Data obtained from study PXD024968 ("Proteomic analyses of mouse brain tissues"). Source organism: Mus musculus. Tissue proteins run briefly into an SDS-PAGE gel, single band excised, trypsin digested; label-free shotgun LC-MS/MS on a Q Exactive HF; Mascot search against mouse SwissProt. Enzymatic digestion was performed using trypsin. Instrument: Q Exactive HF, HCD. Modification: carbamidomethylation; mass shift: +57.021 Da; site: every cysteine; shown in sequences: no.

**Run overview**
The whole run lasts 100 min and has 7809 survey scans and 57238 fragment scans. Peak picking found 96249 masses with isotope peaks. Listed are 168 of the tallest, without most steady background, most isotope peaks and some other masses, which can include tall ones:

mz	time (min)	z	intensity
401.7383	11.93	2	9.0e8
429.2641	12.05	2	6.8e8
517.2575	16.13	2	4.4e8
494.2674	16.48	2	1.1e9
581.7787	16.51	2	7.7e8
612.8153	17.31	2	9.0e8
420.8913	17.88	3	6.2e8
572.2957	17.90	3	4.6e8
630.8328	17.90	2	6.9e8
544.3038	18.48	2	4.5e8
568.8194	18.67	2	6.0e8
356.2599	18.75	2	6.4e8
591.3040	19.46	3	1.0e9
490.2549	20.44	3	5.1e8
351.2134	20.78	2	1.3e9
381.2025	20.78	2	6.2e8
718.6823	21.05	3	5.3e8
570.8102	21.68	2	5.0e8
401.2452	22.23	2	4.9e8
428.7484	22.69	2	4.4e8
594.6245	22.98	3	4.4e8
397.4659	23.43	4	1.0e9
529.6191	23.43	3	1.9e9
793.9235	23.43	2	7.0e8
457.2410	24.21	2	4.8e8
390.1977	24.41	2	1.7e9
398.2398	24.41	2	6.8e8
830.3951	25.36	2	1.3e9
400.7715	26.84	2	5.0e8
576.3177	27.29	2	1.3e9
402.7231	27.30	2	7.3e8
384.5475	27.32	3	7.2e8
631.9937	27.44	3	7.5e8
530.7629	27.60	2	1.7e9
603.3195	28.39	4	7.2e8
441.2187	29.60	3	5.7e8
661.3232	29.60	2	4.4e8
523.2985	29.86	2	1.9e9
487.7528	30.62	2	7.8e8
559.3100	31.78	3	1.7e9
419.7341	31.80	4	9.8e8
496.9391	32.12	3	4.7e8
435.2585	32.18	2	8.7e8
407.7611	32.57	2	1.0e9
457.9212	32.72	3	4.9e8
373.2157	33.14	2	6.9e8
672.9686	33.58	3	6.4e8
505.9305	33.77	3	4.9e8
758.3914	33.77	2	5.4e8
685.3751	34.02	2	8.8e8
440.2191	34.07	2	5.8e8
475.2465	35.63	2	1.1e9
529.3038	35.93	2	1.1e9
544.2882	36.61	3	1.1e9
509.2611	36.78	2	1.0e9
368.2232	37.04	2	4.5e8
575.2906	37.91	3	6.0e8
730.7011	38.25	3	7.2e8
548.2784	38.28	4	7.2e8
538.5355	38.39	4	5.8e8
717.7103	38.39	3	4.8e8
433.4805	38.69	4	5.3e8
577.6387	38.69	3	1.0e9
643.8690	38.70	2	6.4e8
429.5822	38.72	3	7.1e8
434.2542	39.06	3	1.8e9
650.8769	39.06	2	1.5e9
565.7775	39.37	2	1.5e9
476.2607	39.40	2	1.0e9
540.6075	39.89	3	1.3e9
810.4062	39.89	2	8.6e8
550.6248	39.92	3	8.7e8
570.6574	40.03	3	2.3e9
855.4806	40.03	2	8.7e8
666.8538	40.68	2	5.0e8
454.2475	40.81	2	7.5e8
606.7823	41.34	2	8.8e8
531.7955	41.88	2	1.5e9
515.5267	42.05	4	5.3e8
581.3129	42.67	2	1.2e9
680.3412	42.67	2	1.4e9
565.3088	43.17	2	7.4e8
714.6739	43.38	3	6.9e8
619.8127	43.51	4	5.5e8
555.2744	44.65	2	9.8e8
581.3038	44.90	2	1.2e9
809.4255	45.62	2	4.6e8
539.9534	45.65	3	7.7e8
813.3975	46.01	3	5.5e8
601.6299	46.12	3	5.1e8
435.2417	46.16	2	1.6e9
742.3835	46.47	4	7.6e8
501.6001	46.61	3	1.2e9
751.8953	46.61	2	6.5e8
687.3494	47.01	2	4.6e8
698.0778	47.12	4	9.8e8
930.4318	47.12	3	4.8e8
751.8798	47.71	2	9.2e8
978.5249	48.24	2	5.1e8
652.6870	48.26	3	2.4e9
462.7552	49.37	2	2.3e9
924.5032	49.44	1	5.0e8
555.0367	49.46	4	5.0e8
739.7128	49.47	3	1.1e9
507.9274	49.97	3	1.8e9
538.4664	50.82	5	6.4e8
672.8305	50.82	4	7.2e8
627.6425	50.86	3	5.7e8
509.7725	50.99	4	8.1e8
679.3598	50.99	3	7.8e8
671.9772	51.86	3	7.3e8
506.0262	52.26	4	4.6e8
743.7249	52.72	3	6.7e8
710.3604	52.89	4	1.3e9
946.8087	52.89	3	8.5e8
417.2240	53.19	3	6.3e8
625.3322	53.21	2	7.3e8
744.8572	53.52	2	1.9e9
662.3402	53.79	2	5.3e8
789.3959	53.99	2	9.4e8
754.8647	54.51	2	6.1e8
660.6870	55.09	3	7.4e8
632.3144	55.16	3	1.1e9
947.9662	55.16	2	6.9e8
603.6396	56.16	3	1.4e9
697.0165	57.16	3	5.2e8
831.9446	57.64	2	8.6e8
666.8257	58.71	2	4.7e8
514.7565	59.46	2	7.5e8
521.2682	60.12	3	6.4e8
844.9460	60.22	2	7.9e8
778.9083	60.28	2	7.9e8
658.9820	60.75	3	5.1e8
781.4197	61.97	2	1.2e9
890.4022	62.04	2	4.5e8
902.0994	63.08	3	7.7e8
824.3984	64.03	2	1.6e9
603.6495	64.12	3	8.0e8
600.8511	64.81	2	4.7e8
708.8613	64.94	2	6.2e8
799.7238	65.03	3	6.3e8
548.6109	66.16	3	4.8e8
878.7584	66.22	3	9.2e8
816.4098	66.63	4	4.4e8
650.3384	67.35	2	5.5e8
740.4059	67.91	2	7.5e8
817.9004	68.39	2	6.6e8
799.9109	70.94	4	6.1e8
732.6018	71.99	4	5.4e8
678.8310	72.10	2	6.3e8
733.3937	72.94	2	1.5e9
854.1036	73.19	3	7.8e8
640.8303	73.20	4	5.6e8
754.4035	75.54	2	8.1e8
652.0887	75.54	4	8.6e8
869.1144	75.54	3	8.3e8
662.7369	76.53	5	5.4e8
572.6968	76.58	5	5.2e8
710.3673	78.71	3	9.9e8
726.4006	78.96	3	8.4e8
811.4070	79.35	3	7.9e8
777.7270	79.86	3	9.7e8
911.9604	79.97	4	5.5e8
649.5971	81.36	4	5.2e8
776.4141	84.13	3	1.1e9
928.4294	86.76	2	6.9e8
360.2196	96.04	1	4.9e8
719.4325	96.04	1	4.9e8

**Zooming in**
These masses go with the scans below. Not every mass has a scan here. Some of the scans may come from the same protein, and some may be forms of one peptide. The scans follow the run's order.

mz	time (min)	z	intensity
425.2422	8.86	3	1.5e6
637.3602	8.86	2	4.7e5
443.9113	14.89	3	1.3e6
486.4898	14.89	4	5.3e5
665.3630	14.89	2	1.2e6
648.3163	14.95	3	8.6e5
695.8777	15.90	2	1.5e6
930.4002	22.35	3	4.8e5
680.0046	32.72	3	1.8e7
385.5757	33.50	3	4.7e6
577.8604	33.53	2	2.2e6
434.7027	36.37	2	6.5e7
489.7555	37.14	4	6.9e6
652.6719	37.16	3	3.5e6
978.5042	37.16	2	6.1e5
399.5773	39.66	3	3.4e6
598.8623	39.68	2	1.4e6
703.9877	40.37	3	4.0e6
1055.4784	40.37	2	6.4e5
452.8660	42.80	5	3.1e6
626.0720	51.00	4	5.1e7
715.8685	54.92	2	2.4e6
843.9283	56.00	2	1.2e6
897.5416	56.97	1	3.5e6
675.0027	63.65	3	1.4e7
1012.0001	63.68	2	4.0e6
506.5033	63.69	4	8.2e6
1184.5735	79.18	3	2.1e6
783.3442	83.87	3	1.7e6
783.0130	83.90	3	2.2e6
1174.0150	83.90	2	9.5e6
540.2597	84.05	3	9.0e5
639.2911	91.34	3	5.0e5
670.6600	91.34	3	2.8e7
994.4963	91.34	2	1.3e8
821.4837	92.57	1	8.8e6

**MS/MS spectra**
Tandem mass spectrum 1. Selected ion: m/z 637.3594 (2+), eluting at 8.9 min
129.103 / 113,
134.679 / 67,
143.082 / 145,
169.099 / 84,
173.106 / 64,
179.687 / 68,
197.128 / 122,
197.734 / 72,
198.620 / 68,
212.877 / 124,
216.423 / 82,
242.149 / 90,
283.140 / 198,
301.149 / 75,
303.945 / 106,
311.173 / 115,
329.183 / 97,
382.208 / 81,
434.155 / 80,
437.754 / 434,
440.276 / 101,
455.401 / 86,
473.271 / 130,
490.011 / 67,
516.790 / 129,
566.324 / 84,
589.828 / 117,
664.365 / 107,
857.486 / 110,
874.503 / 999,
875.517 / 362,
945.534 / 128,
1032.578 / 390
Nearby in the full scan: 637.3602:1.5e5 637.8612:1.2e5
ID: AAVSAPLSHHRK
Est. probability: 99%
Peaks accounted for:
- 440.276: y3
- 664.365: y5
- 874.503: y7
- 437.754: y7^2
- 945.534: y8
- 473.271: y8^2
- 1032.578: y9
- 516.790: y9^2
- 566.324: y10^2
- 143.082: b2
- 242.149: b3
- 329.183: b4
- 129.103: y1-18
- 857.486: y7-17
- 311.173: b4-18
- 382.208: b5-18
- 169.099: int AP

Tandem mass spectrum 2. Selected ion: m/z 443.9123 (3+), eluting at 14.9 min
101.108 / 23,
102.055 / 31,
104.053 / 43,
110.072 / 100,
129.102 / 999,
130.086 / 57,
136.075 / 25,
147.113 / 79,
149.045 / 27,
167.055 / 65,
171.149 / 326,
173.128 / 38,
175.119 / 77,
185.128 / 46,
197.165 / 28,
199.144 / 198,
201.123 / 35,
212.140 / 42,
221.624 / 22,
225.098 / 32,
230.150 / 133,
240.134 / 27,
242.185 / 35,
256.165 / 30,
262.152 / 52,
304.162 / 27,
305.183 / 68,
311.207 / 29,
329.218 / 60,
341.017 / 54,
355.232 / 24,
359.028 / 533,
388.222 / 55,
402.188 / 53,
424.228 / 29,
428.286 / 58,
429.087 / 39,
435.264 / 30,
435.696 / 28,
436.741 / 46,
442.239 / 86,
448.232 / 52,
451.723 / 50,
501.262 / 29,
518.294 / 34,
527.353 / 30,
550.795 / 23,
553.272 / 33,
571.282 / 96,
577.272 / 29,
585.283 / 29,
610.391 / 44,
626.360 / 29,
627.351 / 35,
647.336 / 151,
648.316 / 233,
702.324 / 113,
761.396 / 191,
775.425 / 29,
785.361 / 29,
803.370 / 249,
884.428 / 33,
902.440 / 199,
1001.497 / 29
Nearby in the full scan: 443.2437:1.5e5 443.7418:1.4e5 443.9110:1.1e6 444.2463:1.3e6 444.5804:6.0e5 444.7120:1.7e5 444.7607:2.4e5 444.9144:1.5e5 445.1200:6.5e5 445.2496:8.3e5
ID: TKVVVTMEHSAK
Est. probability: 99%
Peaks accounted for:
- 147.113: y1
- 305.183: y3
- 442.239: y4
- 221.624: y4^2
- 571.282: y5
- 702.324: y6
- 803.370: y7
- 402.188: y7^2
- 902.440: y8
- 451.723: y8^2
- 1001.497: y9
- 501.262: y9^2
- 550.795: y10^2
- 230.150: b2
- 329.218: b3
- 428.286: b4
- 527.353: b5
- 129.102: y1-18
- 130.086: y1-17
- 201.123: y2-17
- 424.228: y4-18
- 553.272: y5-18
- 785.361: y7-18
- 884.428: y8-18
- 212.140: b2-18
- 311.207: b3-18
- 610.391: b6-18
- 101.108: immonium K
- 102.055: immonium E
- 104.053: immonium M
- 110.072: immonium H

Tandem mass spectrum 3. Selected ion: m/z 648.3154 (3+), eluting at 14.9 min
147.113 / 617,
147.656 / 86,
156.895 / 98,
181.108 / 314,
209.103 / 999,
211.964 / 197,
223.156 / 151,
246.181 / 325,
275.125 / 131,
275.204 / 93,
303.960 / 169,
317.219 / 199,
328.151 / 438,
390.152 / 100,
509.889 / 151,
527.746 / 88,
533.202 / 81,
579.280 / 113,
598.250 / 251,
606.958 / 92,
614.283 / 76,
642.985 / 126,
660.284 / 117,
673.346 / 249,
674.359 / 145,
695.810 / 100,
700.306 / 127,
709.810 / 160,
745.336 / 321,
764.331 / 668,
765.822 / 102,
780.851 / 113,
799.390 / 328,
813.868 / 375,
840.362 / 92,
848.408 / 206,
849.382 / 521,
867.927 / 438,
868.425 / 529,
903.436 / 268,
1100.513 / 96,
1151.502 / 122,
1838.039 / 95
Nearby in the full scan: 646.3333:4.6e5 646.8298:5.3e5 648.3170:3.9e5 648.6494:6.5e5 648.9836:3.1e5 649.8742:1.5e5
ID: HAHHDLGRESEEEVAVK
Est. probability: 99%
Peaks accounted for:
- 147.113: y1
- 246.181: y2
- 317.219: y3
- 674.359: y6
- 673.346: y12^2
- 799.390: y14^2
- 867.927: y15^2
- 903.436: y16^2
- 209.103: b2
- 598.250: b5
- 764.331: b13^2
- 813.868: b14^2
- 849.382: b15^2
- 328.151: b3-18
- 181.108: a2
- 275.125: int HH
- 390.152: int HHD
- 868.425: y15^2 M+1

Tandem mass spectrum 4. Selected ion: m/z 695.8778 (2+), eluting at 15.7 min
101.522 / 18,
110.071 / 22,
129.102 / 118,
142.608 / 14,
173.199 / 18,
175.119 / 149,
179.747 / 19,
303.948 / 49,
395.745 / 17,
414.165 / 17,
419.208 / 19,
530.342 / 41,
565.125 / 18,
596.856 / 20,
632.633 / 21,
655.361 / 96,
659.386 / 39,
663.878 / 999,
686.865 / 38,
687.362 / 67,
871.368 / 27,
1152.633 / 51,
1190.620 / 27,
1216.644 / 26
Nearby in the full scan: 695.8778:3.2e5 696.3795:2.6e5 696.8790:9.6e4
ID: KANKSSDLVSANR picked at isotope +1
Est. probability: 80%
Not ruled out: RM(+15.99)SLVEEGAVKR, 10%
Peaks accounted for, taking the likeliest candidate:
- 175.119: y1
- 659.386: y6
- 1190.620: y11
- 686.865: parent-17^2
- 687.362: parent-17^2 M+1

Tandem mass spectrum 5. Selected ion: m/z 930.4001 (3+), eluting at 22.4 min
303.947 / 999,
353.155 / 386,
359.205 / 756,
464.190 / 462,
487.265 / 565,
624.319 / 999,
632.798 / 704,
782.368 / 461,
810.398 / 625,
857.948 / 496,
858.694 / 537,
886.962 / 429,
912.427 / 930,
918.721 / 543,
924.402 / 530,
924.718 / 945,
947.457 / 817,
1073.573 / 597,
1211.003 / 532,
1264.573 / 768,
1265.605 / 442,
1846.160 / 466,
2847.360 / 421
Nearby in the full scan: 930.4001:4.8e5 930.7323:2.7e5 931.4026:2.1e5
ID: QSHQNEEEEDEAVSTEHWHQSPR
Est. probability: 90%
Peaks accounted for:
- 359.205: y3
- 487.265: y4
- 624.319: y5
- 810.398: y6
- 947.457: y7
- 1264.573: y10
- 632.798: y10^2
- 782.368: y13^2
- 858.694: y21^3
- 353.155: b3
- 464.190: b4-17
- 924.402: parent-18^3
- 924.718: parent-17^3

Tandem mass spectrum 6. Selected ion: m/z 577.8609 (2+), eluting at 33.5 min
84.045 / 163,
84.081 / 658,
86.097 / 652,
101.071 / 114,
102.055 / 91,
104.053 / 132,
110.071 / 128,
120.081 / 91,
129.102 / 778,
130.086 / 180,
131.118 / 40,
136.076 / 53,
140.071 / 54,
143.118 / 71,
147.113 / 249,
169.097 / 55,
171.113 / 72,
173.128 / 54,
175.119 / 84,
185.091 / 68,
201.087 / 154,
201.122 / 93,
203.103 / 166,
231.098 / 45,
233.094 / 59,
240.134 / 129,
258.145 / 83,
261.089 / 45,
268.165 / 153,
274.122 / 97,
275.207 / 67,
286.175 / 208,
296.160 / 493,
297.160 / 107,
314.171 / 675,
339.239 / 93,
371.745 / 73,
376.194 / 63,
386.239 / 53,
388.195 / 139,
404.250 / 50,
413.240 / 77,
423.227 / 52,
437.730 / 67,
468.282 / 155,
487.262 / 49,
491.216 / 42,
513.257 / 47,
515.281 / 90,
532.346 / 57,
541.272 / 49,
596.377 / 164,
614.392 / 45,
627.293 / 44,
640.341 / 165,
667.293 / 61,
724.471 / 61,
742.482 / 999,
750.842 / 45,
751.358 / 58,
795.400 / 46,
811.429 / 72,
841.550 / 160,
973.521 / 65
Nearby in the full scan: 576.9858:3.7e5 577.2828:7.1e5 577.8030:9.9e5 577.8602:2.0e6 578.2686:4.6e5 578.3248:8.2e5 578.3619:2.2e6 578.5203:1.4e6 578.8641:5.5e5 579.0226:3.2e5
ID: (+42.01)-ASLVPLKEKK
Est. probability: 99%
Peaks accounted for:
- 147.113: y1
- 275.207: y2
- 404.250: y3
- 532.346: y4
- 742.482: y6
- 371.745: y6^2
- 841.550: y7
- 201.087: b2
- 314.171: b3
- 413.240: b4
- 129.102: y1-18
- 130.086: y1-17
- 386.239: y3-18
- 724.471: y6-18
- 296.160: b3-18
- 286.175: a3
- 173.128: int SL-28
- 201.122: int SL
- 240.134: int KE-18
- 258.145: int KE
- 339.239: int PLK
- 468.282: int PLKE
- 596.377: int PLKEK
- 84.045: immonium E-18
- 84.081: immonium K-17
- 86.097: immonium L/I
- 102.055: immonium E

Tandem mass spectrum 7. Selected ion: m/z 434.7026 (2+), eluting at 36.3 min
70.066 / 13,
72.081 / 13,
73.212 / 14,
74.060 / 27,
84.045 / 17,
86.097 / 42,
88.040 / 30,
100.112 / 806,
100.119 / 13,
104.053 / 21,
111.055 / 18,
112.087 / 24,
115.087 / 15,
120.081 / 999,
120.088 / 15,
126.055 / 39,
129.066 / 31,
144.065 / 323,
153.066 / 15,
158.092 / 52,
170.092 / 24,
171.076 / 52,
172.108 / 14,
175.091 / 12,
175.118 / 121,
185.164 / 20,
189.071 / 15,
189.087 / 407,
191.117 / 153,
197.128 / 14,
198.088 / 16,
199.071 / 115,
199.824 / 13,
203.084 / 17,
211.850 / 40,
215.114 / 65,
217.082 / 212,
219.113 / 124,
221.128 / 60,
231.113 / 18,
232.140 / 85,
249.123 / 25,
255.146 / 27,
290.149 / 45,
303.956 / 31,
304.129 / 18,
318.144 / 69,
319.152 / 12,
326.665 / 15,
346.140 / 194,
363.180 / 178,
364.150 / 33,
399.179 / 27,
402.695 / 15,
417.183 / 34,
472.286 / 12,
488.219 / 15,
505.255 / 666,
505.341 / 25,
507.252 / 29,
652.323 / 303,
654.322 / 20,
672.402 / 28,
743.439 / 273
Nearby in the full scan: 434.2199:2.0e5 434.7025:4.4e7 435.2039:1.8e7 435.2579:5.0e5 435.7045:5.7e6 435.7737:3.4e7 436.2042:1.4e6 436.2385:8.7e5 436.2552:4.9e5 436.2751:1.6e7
ID: DTFAAMGR
Est. probability: 99%
Peaks accounted for:
- 175.118: y1
- 232.140: y2
- 363.180: y3
- 505.255: y5
- 652.323: y6
- 326.665: y6^2
- 217.082: b2
- 364.150: b3
- 158.092: y1-17
- 215.114: y2-17
- 199.071: b2-18
- 346.140: b3-18
- 88.040: a1
- 189.087: a2
- 175.091: int AM-28
- 191.117: int FA-28
- 203.084: int AM
- 219.113: int FA
- 221.128: int TF-28
- 231.113: int TF-18
- 249.123: int TF
- 290.149: int FAA
- 74.060: immonium T
- 104.053: immonium M
- 112.087: immonium R-17
- 120.081: immonium F

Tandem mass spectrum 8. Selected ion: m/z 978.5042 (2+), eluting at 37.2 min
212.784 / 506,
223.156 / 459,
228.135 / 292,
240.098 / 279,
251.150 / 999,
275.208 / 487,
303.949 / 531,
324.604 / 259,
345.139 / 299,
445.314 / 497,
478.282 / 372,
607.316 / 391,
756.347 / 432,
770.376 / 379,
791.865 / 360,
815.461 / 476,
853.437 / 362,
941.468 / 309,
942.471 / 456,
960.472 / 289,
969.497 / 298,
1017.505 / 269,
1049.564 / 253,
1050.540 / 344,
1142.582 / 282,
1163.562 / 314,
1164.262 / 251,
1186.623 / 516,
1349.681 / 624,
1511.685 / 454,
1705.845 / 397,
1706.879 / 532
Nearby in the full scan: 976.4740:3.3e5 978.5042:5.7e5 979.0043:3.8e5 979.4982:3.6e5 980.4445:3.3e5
ID: HLNLEYHSSMIADAVKK
Est. probability: 99%
Peaks accounted for:
- 275.208: y2
- 445.314: y4
- 1049.564: y10
- 1186.623: y11
- 1349.681: y12
- 1705.845: y15
- 853.437: y15^2
- 251.150: b2
- 478.282: b4
- 607.316: b5
- 770.376: b6
- 1511.685: b13
- 756.347: b13^2
- 791.865: b14^2
- 223.156: a2
- 969.497: parent-18^2
- 228.135: int LN

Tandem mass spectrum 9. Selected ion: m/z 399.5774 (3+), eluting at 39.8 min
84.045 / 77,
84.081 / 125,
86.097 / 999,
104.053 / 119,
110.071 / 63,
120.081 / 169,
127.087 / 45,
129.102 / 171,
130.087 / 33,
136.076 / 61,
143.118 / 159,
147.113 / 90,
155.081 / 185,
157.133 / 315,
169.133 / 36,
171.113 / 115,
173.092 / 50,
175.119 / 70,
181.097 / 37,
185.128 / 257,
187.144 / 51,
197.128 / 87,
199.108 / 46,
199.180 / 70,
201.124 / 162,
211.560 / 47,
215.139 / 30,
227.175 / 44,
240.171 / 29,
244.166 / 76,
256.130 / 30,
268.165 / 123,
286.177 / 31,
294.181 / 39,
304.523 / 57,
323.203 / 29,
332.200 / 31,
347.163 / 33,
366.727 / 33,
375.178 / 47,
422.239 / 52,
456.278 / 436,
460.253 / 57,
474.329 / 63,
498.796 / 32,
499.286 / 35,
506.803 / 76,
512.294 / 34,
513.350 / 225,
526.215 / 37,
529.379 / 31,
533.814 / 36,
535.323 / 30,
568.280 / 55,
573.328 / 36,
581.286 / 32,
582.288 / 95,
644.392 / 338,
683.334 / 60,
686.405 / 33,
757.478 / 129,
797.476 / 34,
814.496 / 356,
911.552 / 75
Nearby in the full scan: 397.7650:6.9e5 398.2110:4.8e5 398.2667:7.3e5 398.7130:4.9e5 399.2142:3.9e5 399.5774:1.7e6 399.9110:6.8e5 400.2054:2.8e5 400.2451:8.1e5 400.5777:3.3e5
ID: LATPGLMIRPK
Est. probability: 99%
Peaks accounted for:
- 147.113: y1
- 244.166: y2
- 513.350: y4
- 644.392: y5
- 757.478: y6
- 814.496: y7
- 911.552: y8
- 456.278: y8^2
- 304.523: y8^3
- 506.803: y9^2
- 185.128: b2
- 286.177: b3
- 129.102: y1-18
- 130.087: y1-17
- 797.476: y7-17
- 268.165: b3-18
- 422.239: b5-18
- 535.323: b6-18
- 157.133: a2
- 127.087: int PG-28
- 143.118: int GL-28
- 155.081: int PG
- 171.113: int GL
- 173.092: int AT
- 181.097: int TP-18
- 199.108: int TP
- 256.130: int TPG
- 512.294: int PGLMI
- 84.081: immonium K-17
- 86.097: immonium L/I
- 104.053: immonium M

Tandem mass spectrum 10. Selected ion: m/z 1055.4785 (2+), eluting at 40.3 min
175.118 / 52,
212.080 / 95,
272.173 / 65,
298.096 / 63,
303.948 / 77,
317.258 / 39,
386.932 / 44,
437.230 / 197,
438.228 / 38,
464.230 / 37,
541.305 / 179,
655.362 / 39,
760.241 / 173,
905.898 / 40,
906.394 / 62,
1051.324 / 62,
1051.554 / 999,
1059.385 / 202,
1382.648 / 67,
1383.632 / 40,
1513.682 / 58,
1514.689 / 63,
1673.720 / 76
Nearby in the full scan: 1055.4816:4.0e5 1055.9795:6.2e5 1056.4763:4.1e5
ID: WLHCMTDDPPTTNPPTAR
Est. probability: 90%
Peaks accounted for:
- 175.118: y1
- 541.305: y5
- 655.362: y6
- 1051.554: y10
- 1382.648: y13
- 1513.682: y14
- 1673.720: y15
- 905.898: y16^2
- 437.230: b3
- 1059.385: b8
- 272.173: a2
- 298.096: int HC
- 906.394: y16^2 M+1
- 1514.689: y14 M+1

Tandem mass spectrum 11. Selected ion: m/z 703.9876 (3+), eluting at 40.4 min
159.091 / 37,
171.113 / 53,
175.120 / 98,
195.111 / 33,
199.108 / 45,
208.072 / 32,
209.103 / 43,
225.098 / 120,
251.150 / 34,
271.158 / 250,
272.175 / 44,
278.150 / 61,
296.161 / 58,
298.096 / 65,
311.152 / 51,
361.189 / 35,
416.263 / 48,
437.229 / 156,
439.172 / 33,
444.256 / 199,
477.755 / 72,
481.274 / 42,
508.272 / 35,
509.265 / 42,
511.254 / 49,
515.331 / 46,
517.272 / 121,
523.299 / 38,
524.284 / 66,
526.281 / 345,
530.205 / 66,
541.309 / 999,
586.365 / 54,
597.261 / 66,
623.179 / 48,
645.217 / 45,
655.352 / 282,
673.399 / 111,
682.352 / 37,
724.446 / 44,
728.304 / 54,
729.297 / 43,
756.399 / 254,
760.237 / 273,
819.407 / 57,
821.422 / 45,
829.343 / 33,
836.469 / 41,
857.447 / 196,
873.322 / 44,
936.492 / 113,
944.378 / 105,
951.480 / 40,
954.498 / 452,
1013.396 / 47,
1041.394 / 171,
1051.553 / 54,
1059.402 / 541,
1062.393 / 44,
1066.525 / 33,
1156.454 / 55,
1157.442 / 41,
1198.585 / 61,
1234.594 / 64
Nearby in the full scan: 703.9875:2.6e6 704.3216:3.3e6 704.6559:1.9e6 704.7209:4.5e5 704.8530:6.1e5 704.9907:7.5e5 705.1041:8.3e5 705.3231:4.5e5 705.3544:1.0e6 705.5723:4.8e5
Same neutral mass as scan 10, at another charge and at about the same time. The peaks in common include scan 10's b3, b8, y1, y5, y6 and y10.
ID: WLHCMTDDPPTTNPPTAR
Est. probability: 99%
Peaks accounted for:
- 175.120: y1
- 444.256: y4
- 541.309: y5
- 271.158: y5^2
- 655.352: y6
- 756.399: y7
- 857.447: y8
- 954.498: y9
- 477.755: y9^2
- 1051.553: y10
- 526.281: y10^2
- 437.229: b3
- 597.261: b4
- 728.304: b5
- 829.343: b6
- 944.378: b7
- 1059.402: b8
- 530.205: b8^2
- 1156.454: b9
- 523.299: y5-18
- 524.284: y5-17
- 936.492: y9-18
- 517.272: y10-18^2
- 1041.394: b8-18
- 272.175: a2
- 171.113: int PT-28
- 195.111: int PP
- 199.108: int PT
- 251.150: int LH
- 278.150: int PPT-18
- 296.161: int PPT
- 298.096: int HC
- 511.254: int PPTTN
- 159.091: immonium W

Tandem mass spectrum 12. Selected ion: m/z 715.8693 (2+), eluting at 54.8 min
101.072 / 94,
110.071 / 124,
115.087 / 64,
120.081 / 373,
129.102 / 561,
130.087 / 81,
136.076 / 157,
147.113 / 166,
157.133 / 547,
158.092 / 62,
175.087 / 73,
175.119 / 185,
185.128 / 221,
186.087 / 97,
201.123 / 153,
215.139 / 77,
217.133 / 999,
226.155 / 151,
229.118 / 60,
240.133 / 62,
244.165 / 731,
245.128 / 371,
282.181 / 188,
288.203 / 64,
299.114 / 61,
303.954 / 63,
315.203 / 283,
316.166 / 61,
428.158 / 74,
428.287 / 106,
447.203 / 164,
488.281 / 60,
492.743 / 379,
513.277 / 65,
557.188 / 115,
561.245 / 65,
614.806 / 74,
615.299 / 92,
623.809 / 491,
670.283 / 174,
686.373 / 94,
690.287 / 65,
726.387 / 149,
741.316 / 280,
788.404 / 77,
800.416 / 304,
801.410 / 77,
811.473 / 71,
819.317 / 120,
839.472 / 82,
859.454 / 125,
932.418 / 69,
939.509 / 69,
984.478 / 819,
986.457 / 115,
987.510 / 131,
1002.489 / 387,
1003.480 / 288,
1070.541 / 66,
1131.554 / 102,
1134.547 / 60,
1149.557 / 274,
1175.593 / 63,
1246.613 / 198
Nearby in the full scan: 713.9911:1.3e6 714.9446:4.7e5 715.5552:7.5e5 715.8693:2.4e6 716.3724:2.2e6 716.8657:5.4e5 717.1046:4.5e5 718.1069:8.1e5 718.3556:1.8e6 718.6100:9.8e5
ID: QLRGCGRDEALR
Est. probability: 90%
Peaks accounted for:
- 175.119: y1
- 288.203: y2
- 488.281: y4
- 615.299: b5
- 158.092: y1-17
- 101.072: a1

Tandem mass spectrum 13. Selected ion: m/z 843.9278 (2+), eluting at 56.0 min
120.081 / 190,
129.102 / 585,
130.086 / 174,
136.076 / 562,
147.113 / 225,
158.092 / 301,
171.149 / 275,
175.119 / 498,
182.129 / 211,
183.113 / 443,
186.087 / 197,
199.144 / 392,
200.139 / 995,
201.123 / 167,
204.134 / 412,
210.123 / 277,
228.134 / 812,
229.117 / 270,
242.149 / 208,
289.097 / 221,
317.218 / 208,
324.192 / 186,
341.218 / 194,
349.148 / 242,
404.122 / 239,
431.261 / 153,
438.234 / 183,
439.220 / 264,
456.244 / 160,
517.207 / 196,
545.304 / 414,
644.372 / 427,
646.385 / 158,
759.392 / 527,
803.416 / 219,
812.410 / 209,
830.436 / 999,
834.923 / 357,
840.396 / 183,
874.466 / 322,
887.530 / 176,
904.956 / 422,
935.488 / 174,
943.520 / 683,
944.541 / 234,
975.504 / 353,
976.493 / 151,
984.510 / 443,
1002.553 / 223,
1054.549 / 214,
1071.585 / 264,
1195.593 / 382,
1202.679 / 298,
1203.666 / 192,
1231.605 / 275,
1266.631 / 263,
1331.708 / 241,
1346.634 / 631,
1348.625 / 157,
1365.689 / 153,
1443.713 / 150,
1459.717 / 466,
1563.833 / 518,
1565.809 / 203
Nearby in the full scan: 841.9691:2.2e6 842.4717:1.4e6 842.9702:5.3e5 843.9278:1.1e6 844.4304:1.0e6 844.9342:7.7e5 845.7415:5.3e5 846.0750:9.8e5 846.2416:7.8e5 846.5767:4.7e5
ID: QVIDCQLADVNNLGK
Est. probability: 99%
Peaks accounted for:
- 147.113: y1
- 204.134: y2
- 317.218: y3
- 431.261: y4
- 545.304: y5
- 644.372: y6
- 759.392: y7
- 830.436: y8
- 943.520: y9
- 1071.585: y10
- 1231.605: y11
- 1346.634: y12
- 1459.717: y13
- 228.134: b2
- 341.218: b3
- 456.244: b4
- 129.102: y1-18
- 130.086: y1-17
- 1054.549: y10-17
- 210.123: b2-18
- 324.192: b3-17
- 438.234: b4-18
- 439.220: b4-17
- 840.396: b7-17
- 200.139: a2
- 834.923: parent-18^2
- 201.123: int ID-28
- 229.117: int ID
- 242.149: int QL
- 289.097: int CQ
- 404.122: int DCQ
- 517.207: int IDCQ

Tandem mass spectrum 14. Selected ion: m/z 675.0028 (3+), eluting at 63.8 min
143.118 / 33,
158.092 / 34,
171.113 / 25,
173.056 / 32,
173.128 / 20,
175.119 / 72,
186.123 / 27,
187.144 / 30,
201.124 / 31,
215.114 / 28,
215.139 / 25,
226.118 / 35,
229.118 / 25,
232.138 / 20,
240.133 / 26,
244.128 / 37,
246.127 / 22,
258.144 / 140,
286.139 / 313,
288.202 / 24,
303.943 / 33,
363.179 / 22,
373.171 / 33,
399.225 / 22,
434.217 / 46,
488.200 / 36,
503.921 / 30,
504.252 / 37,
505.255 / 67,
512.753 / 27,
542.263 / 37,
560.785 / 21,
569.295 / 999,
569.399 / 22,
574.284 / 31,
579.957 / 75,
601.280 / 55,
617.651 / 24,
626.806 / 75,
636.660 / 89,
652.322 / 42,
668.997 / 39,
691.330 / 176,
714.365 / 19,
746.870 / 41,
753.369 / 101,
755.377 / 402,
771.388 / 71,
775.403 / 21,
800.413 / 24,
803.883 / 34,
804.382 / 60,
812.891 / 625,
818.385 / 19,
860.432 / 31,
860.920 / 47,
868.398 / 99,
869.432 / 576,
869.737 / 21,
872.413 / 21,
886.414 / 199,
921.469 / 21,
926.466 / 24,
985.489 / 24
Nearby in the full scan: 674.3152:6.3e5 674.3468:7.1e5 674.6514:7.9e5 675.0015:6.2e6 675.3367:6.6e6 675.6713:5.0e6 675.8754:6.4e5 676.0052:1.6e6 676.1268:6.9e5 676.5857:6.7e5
Relative to scan 7, this peptide measures about 1154.60 Da heavier. The peaks in common include that scan's y1, y2, y3, y5 and y6.
ID: DGIIDKEDLRDTFAAMGR
Est. probability: 99%
Peaks accounted for:
- 175.119: y1
- 232.138: y2
- 363.179: y3
- 434.217: y4
- 505.255: y5
- 652.322: y6
- 753.369: y7
- 868.398: y8
- 512.753: y9^2
- 569.295: y10^2
- 626.806: y11^2
- 691.330: y12^2
- 755.377: y13^2
- 812.891: y14^2
- 869.432: y15^2
- 579.957: y15^3
- 617.651: y16^3
- 636.660: y17^3
- 173.056: b2
- 286.139: b3
- 399.225: b4
- 771.388: b7
- 886.414: b8
- 158.092: y1-17
- 215.114: y2-17
- 560.785: y10-17^2
- 746.870: y13-17^2
- 803.883: y14-18^2
- 804.382: y14-17^2
- 860.432: y15-18^2
- 860.920: y15-17^2
- 258.144: a3
- 668.997: parent-18^3
- 143.118: int GI-28
- 171.113: int GI
- 201.124: int ID-28
- 229.118: int ID
- 244.128: int DK
- 373.171: int DKE
- 488.200: int DKED

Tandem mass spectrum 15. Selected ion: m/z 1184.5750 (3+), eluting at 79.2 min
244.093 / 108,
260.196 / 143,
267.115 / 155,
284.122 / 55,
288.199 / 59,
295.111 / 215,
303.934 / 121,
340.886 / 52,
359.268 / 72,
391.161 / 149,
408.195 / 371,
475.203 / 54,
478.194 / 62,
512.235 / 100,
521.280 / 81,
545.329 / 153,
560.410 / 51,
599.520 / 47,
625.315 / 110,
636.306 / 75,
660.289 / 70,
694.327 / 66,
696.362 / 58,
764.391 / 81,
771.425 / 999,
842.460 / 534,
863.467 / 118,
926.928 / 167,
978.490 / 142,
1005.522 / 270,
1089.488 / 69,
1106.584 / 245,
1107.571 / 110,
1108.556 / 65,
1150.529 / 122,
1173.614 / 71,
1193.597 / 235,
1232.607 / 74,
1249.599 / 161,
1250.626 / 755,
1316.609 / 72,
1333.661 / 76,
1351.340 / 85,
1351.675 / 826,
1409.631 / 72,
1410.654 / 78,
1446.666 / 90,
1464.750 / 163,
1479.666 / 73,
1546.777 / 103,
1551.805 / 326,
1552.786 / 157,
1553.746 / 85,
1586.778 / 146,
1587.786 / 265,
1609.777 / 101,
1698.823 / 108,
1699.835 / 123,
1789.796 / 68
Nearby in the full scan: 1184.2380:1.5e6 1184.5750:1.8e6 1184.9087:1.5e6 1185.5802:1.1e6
ID: unidentified

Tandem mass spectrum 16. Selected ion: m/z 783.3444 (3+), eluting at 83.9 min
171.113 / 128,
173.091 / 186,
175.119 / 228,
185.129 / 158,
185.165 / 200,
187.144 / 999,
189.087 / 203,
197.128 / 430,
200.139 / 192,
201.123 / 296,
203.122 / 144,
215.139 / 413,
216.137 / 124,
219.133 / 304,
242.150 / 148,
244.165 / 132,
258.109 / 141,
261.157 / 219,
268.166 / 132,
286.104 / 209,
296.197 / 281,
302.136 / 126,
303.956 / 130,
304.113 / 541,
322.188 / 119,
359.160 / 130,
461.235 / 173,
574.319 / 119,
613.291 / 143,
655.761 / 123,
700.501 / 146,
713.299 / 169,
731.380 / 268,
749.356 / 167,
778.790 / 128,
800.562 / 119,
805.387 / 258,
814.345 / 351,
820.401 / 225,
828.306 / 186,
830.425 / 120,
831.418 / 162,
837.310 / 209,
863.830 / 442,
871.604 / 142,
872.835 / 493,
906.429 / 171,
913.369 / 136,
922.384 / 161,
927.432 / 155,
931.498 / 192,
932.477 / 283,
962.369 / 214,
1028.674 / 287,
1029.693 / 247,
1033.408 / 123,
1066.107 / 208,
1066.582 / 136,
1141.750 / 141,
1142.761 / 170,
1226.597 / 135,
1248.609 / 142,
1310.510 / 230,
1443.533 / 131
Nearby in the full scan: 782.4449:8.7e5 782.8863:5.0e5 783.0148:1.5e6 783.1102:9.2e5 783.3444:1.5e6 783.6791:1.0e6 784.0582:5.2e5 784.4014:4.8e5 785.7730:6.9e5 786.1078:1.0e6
ID: TSDMGGYATCHDFTEAVITALS picked at isotope +1
Est. probability: 90%
Peaks accounted for:
- 219.133: y2
- 189.087: b2
- 304.113: b3
- 1443.533: b13
- 837.310: b15^2
- 872.835: b16^2
- 201.123: y2-18
- 286.104: b3-18
- 828.306: b15-18^2
- 863.830: b16-18^2
- 913.369: b17-18^2
- 302.136: int TEA

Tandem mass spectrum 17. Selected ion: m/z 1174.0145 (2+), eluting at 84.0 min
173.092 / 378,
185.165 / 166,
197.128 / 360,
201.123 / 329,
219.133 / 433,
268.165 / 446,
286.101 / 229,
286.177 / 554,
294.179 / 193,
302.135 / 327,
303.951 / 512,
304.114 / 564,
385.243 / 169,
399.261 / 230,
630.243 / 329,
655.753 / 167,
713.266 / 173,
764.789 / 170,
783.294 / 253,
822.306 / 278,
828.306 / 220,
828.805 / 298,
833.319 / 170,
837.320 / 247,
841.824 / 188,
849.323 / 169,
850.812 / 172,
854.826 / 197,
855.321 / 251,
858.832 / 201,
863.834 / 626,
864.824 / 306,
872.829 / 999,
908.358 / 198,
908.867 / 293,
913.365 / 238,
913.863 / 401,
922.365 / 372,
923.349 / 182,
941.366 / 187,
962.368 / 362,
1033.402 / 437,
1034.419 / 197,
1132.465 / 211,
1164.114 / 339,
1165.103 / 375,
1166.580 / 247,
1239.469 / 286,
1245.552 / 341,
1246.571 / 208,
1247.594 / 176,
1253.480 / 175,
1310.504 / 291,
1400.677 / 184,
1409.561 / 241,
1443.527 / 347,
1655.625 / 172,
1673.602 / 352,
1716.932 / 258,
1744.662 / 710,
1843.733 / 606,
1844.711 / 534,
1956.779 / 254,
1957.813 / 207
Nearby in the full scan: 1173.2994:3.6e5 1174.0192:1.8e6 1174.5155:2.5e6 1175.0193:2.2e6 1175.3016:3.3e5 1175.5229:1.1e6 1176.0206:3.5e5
ID: TSDMGGYATCHDFTEAVITALS
Est. probability: 90%
Peaks accounted for:
- 219.133: y2
- 1166.580: y11
- 304.114: b3
- 783.294: b8
- 1443.527: b13
- 1673.602: b15
- 837.320: b15^2
- 1744.662: b16
- 872.829: b16^2
- 1843.733: b17
- 922.365: b17^2
- 1956.779: b18
- 201.123: y2-18
- 286.101: b3-18
- 713.266: b13-18^2
- 1655.625: b15-18
- 828.306: b15-18^2
- 863.834: b16-18^2
- 913.365: b17-18^2
- 268.165: int ITA-18
- 286.177: int ITA
- 302.135: int TEA
- 385.243: int AVIT
- 399.261: int ITAL
- 828.805: b15-18^2 M+1
- 913.863: b17-18^2 M+1

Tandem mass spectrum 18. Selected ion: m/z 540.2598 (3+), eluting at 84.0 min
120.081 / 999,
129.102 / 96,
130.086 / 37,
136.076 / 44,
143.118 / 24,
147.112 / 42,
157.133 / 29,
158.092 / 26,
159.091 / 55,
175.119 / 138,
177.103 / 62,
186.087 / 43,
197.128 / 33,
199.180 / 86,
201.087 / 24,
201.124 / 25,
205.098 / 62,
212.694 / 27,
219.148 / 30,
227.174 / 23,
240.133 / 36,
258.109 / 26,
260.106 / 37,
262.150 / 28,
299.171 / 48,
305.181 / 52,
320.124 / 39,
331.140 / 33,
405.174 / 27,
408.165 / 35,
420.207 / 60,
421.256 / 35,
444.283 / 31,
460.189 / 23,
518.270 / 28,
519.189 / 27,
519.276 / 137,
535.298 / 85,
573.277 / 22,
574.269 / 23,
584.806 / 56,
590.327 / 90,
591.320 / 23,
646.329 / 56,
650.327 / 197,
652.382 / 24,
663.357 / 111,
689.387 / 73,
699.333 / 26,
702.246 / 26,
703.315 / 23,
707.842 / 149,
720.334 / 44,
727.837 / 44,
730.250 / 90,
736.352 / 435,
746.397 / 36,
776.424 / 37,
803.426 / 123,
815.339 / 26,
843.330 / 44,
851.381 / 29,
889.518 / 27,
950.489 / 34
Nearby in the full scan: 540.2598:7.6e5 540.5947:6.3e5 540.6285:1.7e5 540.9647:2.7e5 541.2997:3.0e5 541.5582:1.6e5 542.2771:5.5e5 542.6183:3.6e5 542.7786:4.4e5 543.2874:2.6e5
ID: FGDMQEIIQNFVR + a sodium ion in place of a proton (+21.982 Da) (site open)
Est. probability: 90%
Peaks accounted for:
- 175.119: y1
- 421.256: y3
- 535.298: y4
- 663.357: y5
- 889.518: y7
- 584.806: y9^2
- 650.327: y10^2
- 707.842: y11^2
- 736.352: y12^2
- 205.098: b2
- 320.124: b3
- 730.250: b6
- 843.330: b7
- 158.092: y1-17
- 518.270: y4-17
- 646.329: y5-17
- 699.333: y11-17^2
- 727.837: y12-17^2
- 177.103: a2
- 815.339: a7
- 199.180: int II-28
- 227.174: int II
- 260.106: int MQ
- 120.081: immonium F

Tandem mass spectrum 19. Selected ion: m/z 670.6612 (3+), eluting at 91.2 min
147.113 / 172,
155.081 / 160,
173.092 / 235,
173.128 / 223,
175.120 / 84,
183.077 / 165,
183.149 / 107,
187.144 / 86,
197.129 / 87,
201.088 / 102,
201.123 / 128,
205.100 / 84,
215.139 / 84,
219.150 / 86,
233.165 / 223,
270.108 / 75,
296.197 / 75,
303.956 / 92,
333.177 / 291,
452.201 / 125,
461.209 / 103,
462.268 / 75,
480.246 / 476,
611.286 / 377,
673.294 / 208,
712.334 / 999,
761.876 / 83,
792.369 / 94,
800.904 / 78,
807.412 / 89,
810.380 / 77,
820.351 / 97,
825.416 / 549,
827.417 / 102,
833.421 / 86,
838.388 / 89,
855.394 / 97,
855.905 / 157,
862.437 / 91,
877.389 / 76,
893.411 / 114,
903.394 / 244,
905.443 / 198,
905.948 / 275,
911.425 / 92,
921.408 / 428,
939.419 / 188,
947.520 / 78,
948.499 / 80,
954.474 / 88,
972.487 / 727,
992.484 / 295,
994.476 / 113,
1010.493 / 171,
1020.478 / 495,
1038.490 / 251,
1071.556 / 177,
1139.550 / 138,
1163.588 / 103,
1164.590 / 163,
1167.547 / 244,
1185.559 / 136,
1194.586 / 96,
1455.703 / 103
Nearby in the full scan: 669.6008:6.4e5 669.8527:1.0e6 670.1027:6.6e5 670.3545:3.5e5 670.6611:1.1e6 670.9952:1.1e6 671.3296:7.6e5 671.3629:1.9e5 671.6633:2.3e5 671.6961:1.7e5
ID: unidentified

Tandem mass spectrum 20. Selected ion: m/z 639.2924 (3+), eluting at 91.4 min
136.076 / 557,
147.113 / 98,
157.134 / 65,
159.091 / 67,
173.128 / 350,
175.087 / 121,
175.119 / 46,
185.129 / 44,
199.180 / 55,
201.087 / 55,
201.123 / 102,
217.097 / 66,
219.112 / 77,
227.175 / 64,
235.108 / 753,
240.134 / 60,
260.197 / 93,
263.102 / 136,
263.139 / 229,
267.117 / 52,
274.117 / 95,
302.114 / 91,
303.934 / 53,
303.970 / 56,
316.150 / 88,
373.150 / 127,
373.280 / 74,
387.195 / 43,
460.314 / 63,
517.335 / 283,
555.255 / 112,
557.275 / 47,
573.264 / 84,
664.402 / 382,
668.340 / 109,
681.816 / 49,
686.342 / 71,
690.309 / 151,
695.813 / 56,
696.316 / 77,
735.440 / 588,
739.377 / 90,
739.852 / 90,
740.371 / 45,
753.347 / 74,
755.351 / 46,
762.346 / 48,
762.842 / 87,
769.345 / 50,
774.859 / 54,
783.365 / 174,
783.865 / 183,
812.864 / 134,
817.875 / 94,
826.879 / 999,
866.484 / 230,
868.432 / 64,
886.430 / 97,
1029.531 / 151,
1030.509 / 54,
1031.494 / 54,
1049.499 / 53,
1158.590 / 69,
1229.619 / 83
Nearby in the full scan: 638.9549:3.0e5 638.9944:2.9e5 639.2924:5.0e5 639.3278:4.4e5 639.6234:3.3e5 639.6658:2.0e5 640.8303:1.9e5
ID: none found
A peptide near this m/z would explain some peaks: TVDWALAEYMAFGSLLK, 3+, precursor 638.99. Ions: y1 147.113, b2 201.123, y2 260.197, b3 316.150, y3 373.280, y4 460.314, y5 517.335, b5 573.264, y6 664.402, y7 735.440, y8 866.484, b8 886.430, b9 1049.499, y10 1158.590, y11 1229.619

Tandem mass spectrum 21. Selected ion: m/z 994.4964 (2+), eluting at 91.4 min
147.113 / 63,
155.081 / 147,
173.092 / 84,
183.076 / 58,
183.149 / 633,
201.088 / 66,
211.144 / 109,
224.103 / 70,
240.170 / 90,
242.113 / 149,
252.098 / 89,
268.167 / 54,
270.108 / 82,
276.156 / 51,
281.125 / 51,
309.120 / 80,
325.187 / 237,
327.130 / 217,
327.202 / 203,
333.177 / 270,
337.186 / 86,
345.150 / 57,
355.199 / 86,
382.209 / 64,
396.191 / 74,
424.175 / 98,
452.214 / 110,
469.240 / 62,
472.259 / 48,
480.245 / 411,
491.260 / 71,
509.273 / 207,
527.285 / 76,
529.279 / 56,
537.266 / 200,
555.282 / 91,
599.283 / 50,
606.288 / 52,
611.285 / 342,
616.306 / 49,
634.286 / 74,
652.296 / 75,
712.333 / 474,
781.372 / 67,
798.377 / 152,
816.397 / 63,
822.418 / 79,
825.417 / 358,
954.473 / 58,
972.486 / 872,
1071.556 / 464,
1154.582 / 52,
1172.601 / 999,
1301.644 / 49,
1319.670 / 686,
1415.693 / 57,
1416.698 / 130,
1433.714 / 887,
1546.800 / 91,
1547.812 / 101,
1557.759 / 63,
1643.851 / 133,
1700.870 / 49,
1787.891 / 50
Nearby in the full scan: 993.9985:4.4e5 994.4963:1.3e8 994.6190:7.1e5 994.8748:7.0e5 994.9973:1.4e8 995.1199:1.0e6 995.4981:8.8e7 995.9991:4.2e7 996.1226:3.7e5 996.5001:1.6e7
ID: EASGPINFTVFLTMFGEK
Est. probability: 99%
Peaks accounted for:
- 147.113: y1
- 276.156: y2
- 333.177: y3
- 480.245: y4
- 611.285: y5
- 712.333: y6
- 825.417: y7
- 972.486: y8
- 1071.556: y9
- 1172.601: y10
- 1319.670: y11
- 1433.714: y12
- 1546.800: y13
- 1643.851: y14
- 1700.870: y15
- 1787.891: y16
- 201.088: b2
- 555.282: b6
- 954.473: y8-18
- 1154.582: y10-18
- 1415.693: y12-18
- 1416.698: y12-17
- 183.076: b2-18
- 270.108: b3-18
- 327.130: b4-18
- 537.266: b6-18
- 652.296: b7-17
- 798.377: b8-18
- 173.092: a2
- 527.285: a6
- 155.081: int GP
- 183.149: int PI-28
- 211.144: int PI
- 224.103: int SGP-18
- 242.113: int SGP
- 268.167: int GPI
- 325.187: int PIN
- 355.199: int SGPI
- 382.209: int GPIN
- 472.259: int PINF
- 1547.812: y13 M+1

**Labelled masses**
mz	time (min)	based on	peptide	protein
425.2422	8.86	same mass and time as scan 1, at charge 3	AAVSAPLSHHRK	Hrc
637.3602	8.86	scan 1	AAVSAPLSHHRK	Hrc
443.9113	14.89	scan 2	TKVVVTMEHSAK	Oxct1
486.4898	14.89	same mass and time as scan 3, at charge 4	HAHHDLGRESEEEVAVK	Hrc
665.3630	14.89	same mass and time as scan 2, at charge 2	TKVVVTMEHSAK	Oxct1
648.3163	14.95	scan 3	HAHHDLGRESEEEVAVK	Hrc
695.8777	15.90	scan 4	KANKSSDLVSANR picked at isotope +1 (uncertain)	Serpinc1, if the peptide is right
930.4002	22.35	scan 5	QSHQNEEEEDEAVSTEHWHQSPR	Hrc
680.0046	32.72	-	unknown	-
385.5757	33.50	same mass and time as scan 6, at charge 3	(+42.01)-ASLVPLKEKK	Atp5mf
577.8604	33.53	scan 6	(+42.01)-ASLVPLKEKK	Atp5mf
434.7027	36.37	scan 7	DTFAAMGR	Myl11
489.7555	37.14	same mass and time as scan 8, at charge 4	HLNLEYHSSMIADAVKK	Idh3b
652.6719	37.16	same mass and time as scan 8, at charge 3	HLNLEYHSSMIADAVKK	Idh3b
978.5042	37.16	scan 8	HLNLEYHSSMIADAVKK	Idh3b
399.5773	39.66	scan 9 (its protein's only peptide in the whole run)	LATPGLMIRPK	Atp1b2 (rests on one peptide)
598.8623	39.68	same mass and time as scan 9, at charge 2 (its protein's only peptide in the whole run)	LATPGLMIRPK	Atp1b2 (rests on one peptide)
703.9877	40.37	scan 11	WLHCMTDDPPTTNPPTAR	Ndufa12
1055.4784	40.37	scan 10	WLHCMTDDPPTTNPPTAR	Ndufa12
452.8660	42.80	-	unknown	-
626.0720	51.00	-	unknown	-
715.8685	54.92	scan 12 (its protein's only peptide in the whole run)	QLRGCGRDEALR	Nrl (rests on one peptide)
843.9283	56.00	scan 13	QVIDCQLADVNNLGK	Lap3
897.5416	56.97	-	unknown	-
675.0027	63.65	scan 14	DGIIDKEDLRDTFAAMGR	Myl11
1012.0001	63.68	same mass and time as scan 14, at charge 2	DGIIDKEDLRDTFAAMGR	Myl11
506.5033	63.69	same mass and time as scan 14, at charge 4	DGIIDKEDLRDTFAAMGR	Myl11
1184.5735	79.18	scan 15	unknown	-
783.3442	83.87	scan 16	TSDMGGYATCHDFTEAVITALS picked at isotope +1	Idh3b
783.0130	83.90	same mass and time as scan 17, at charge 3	TSDMGGYATCHDFTEAVITALS	Idh3b
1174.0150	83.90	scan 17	TSDMGGYATCHDFTEAVITALS	Idh3b
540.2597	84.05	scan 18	FGDMQEIIQNFVR with a sodium ion in place of a proton (+21.982 Da); the site is not settled	Ndrg2
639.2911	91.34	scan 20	unknown	-
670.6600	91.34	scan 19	unknown	-
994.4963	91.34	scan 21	EASGPINFTVFLTMFGEK	Myl11
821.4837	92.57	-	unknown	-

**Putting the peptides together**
- Scans 1, 3 and 5: 3 peptides of Histidine rich calcium binding protein (Hrc, G5E8J6). These scans cover residues 389-428 and 588-599 of its 738 residues.
- Scans 7, 14 and 21: 3 peptides of Myosin regulatory light chain 11 (Myl11, P97457). These scans cover residues 42-59 and 73-90 of its 169 residues.
- Scans 8, 16 and 17: 2 peptides of Isocitrate dehydrogenase [NAD] subunit, mitochondrial (Idh3b, A0A668KL51). These scans cover residues 334-350 and 359-380 of its 380 residues.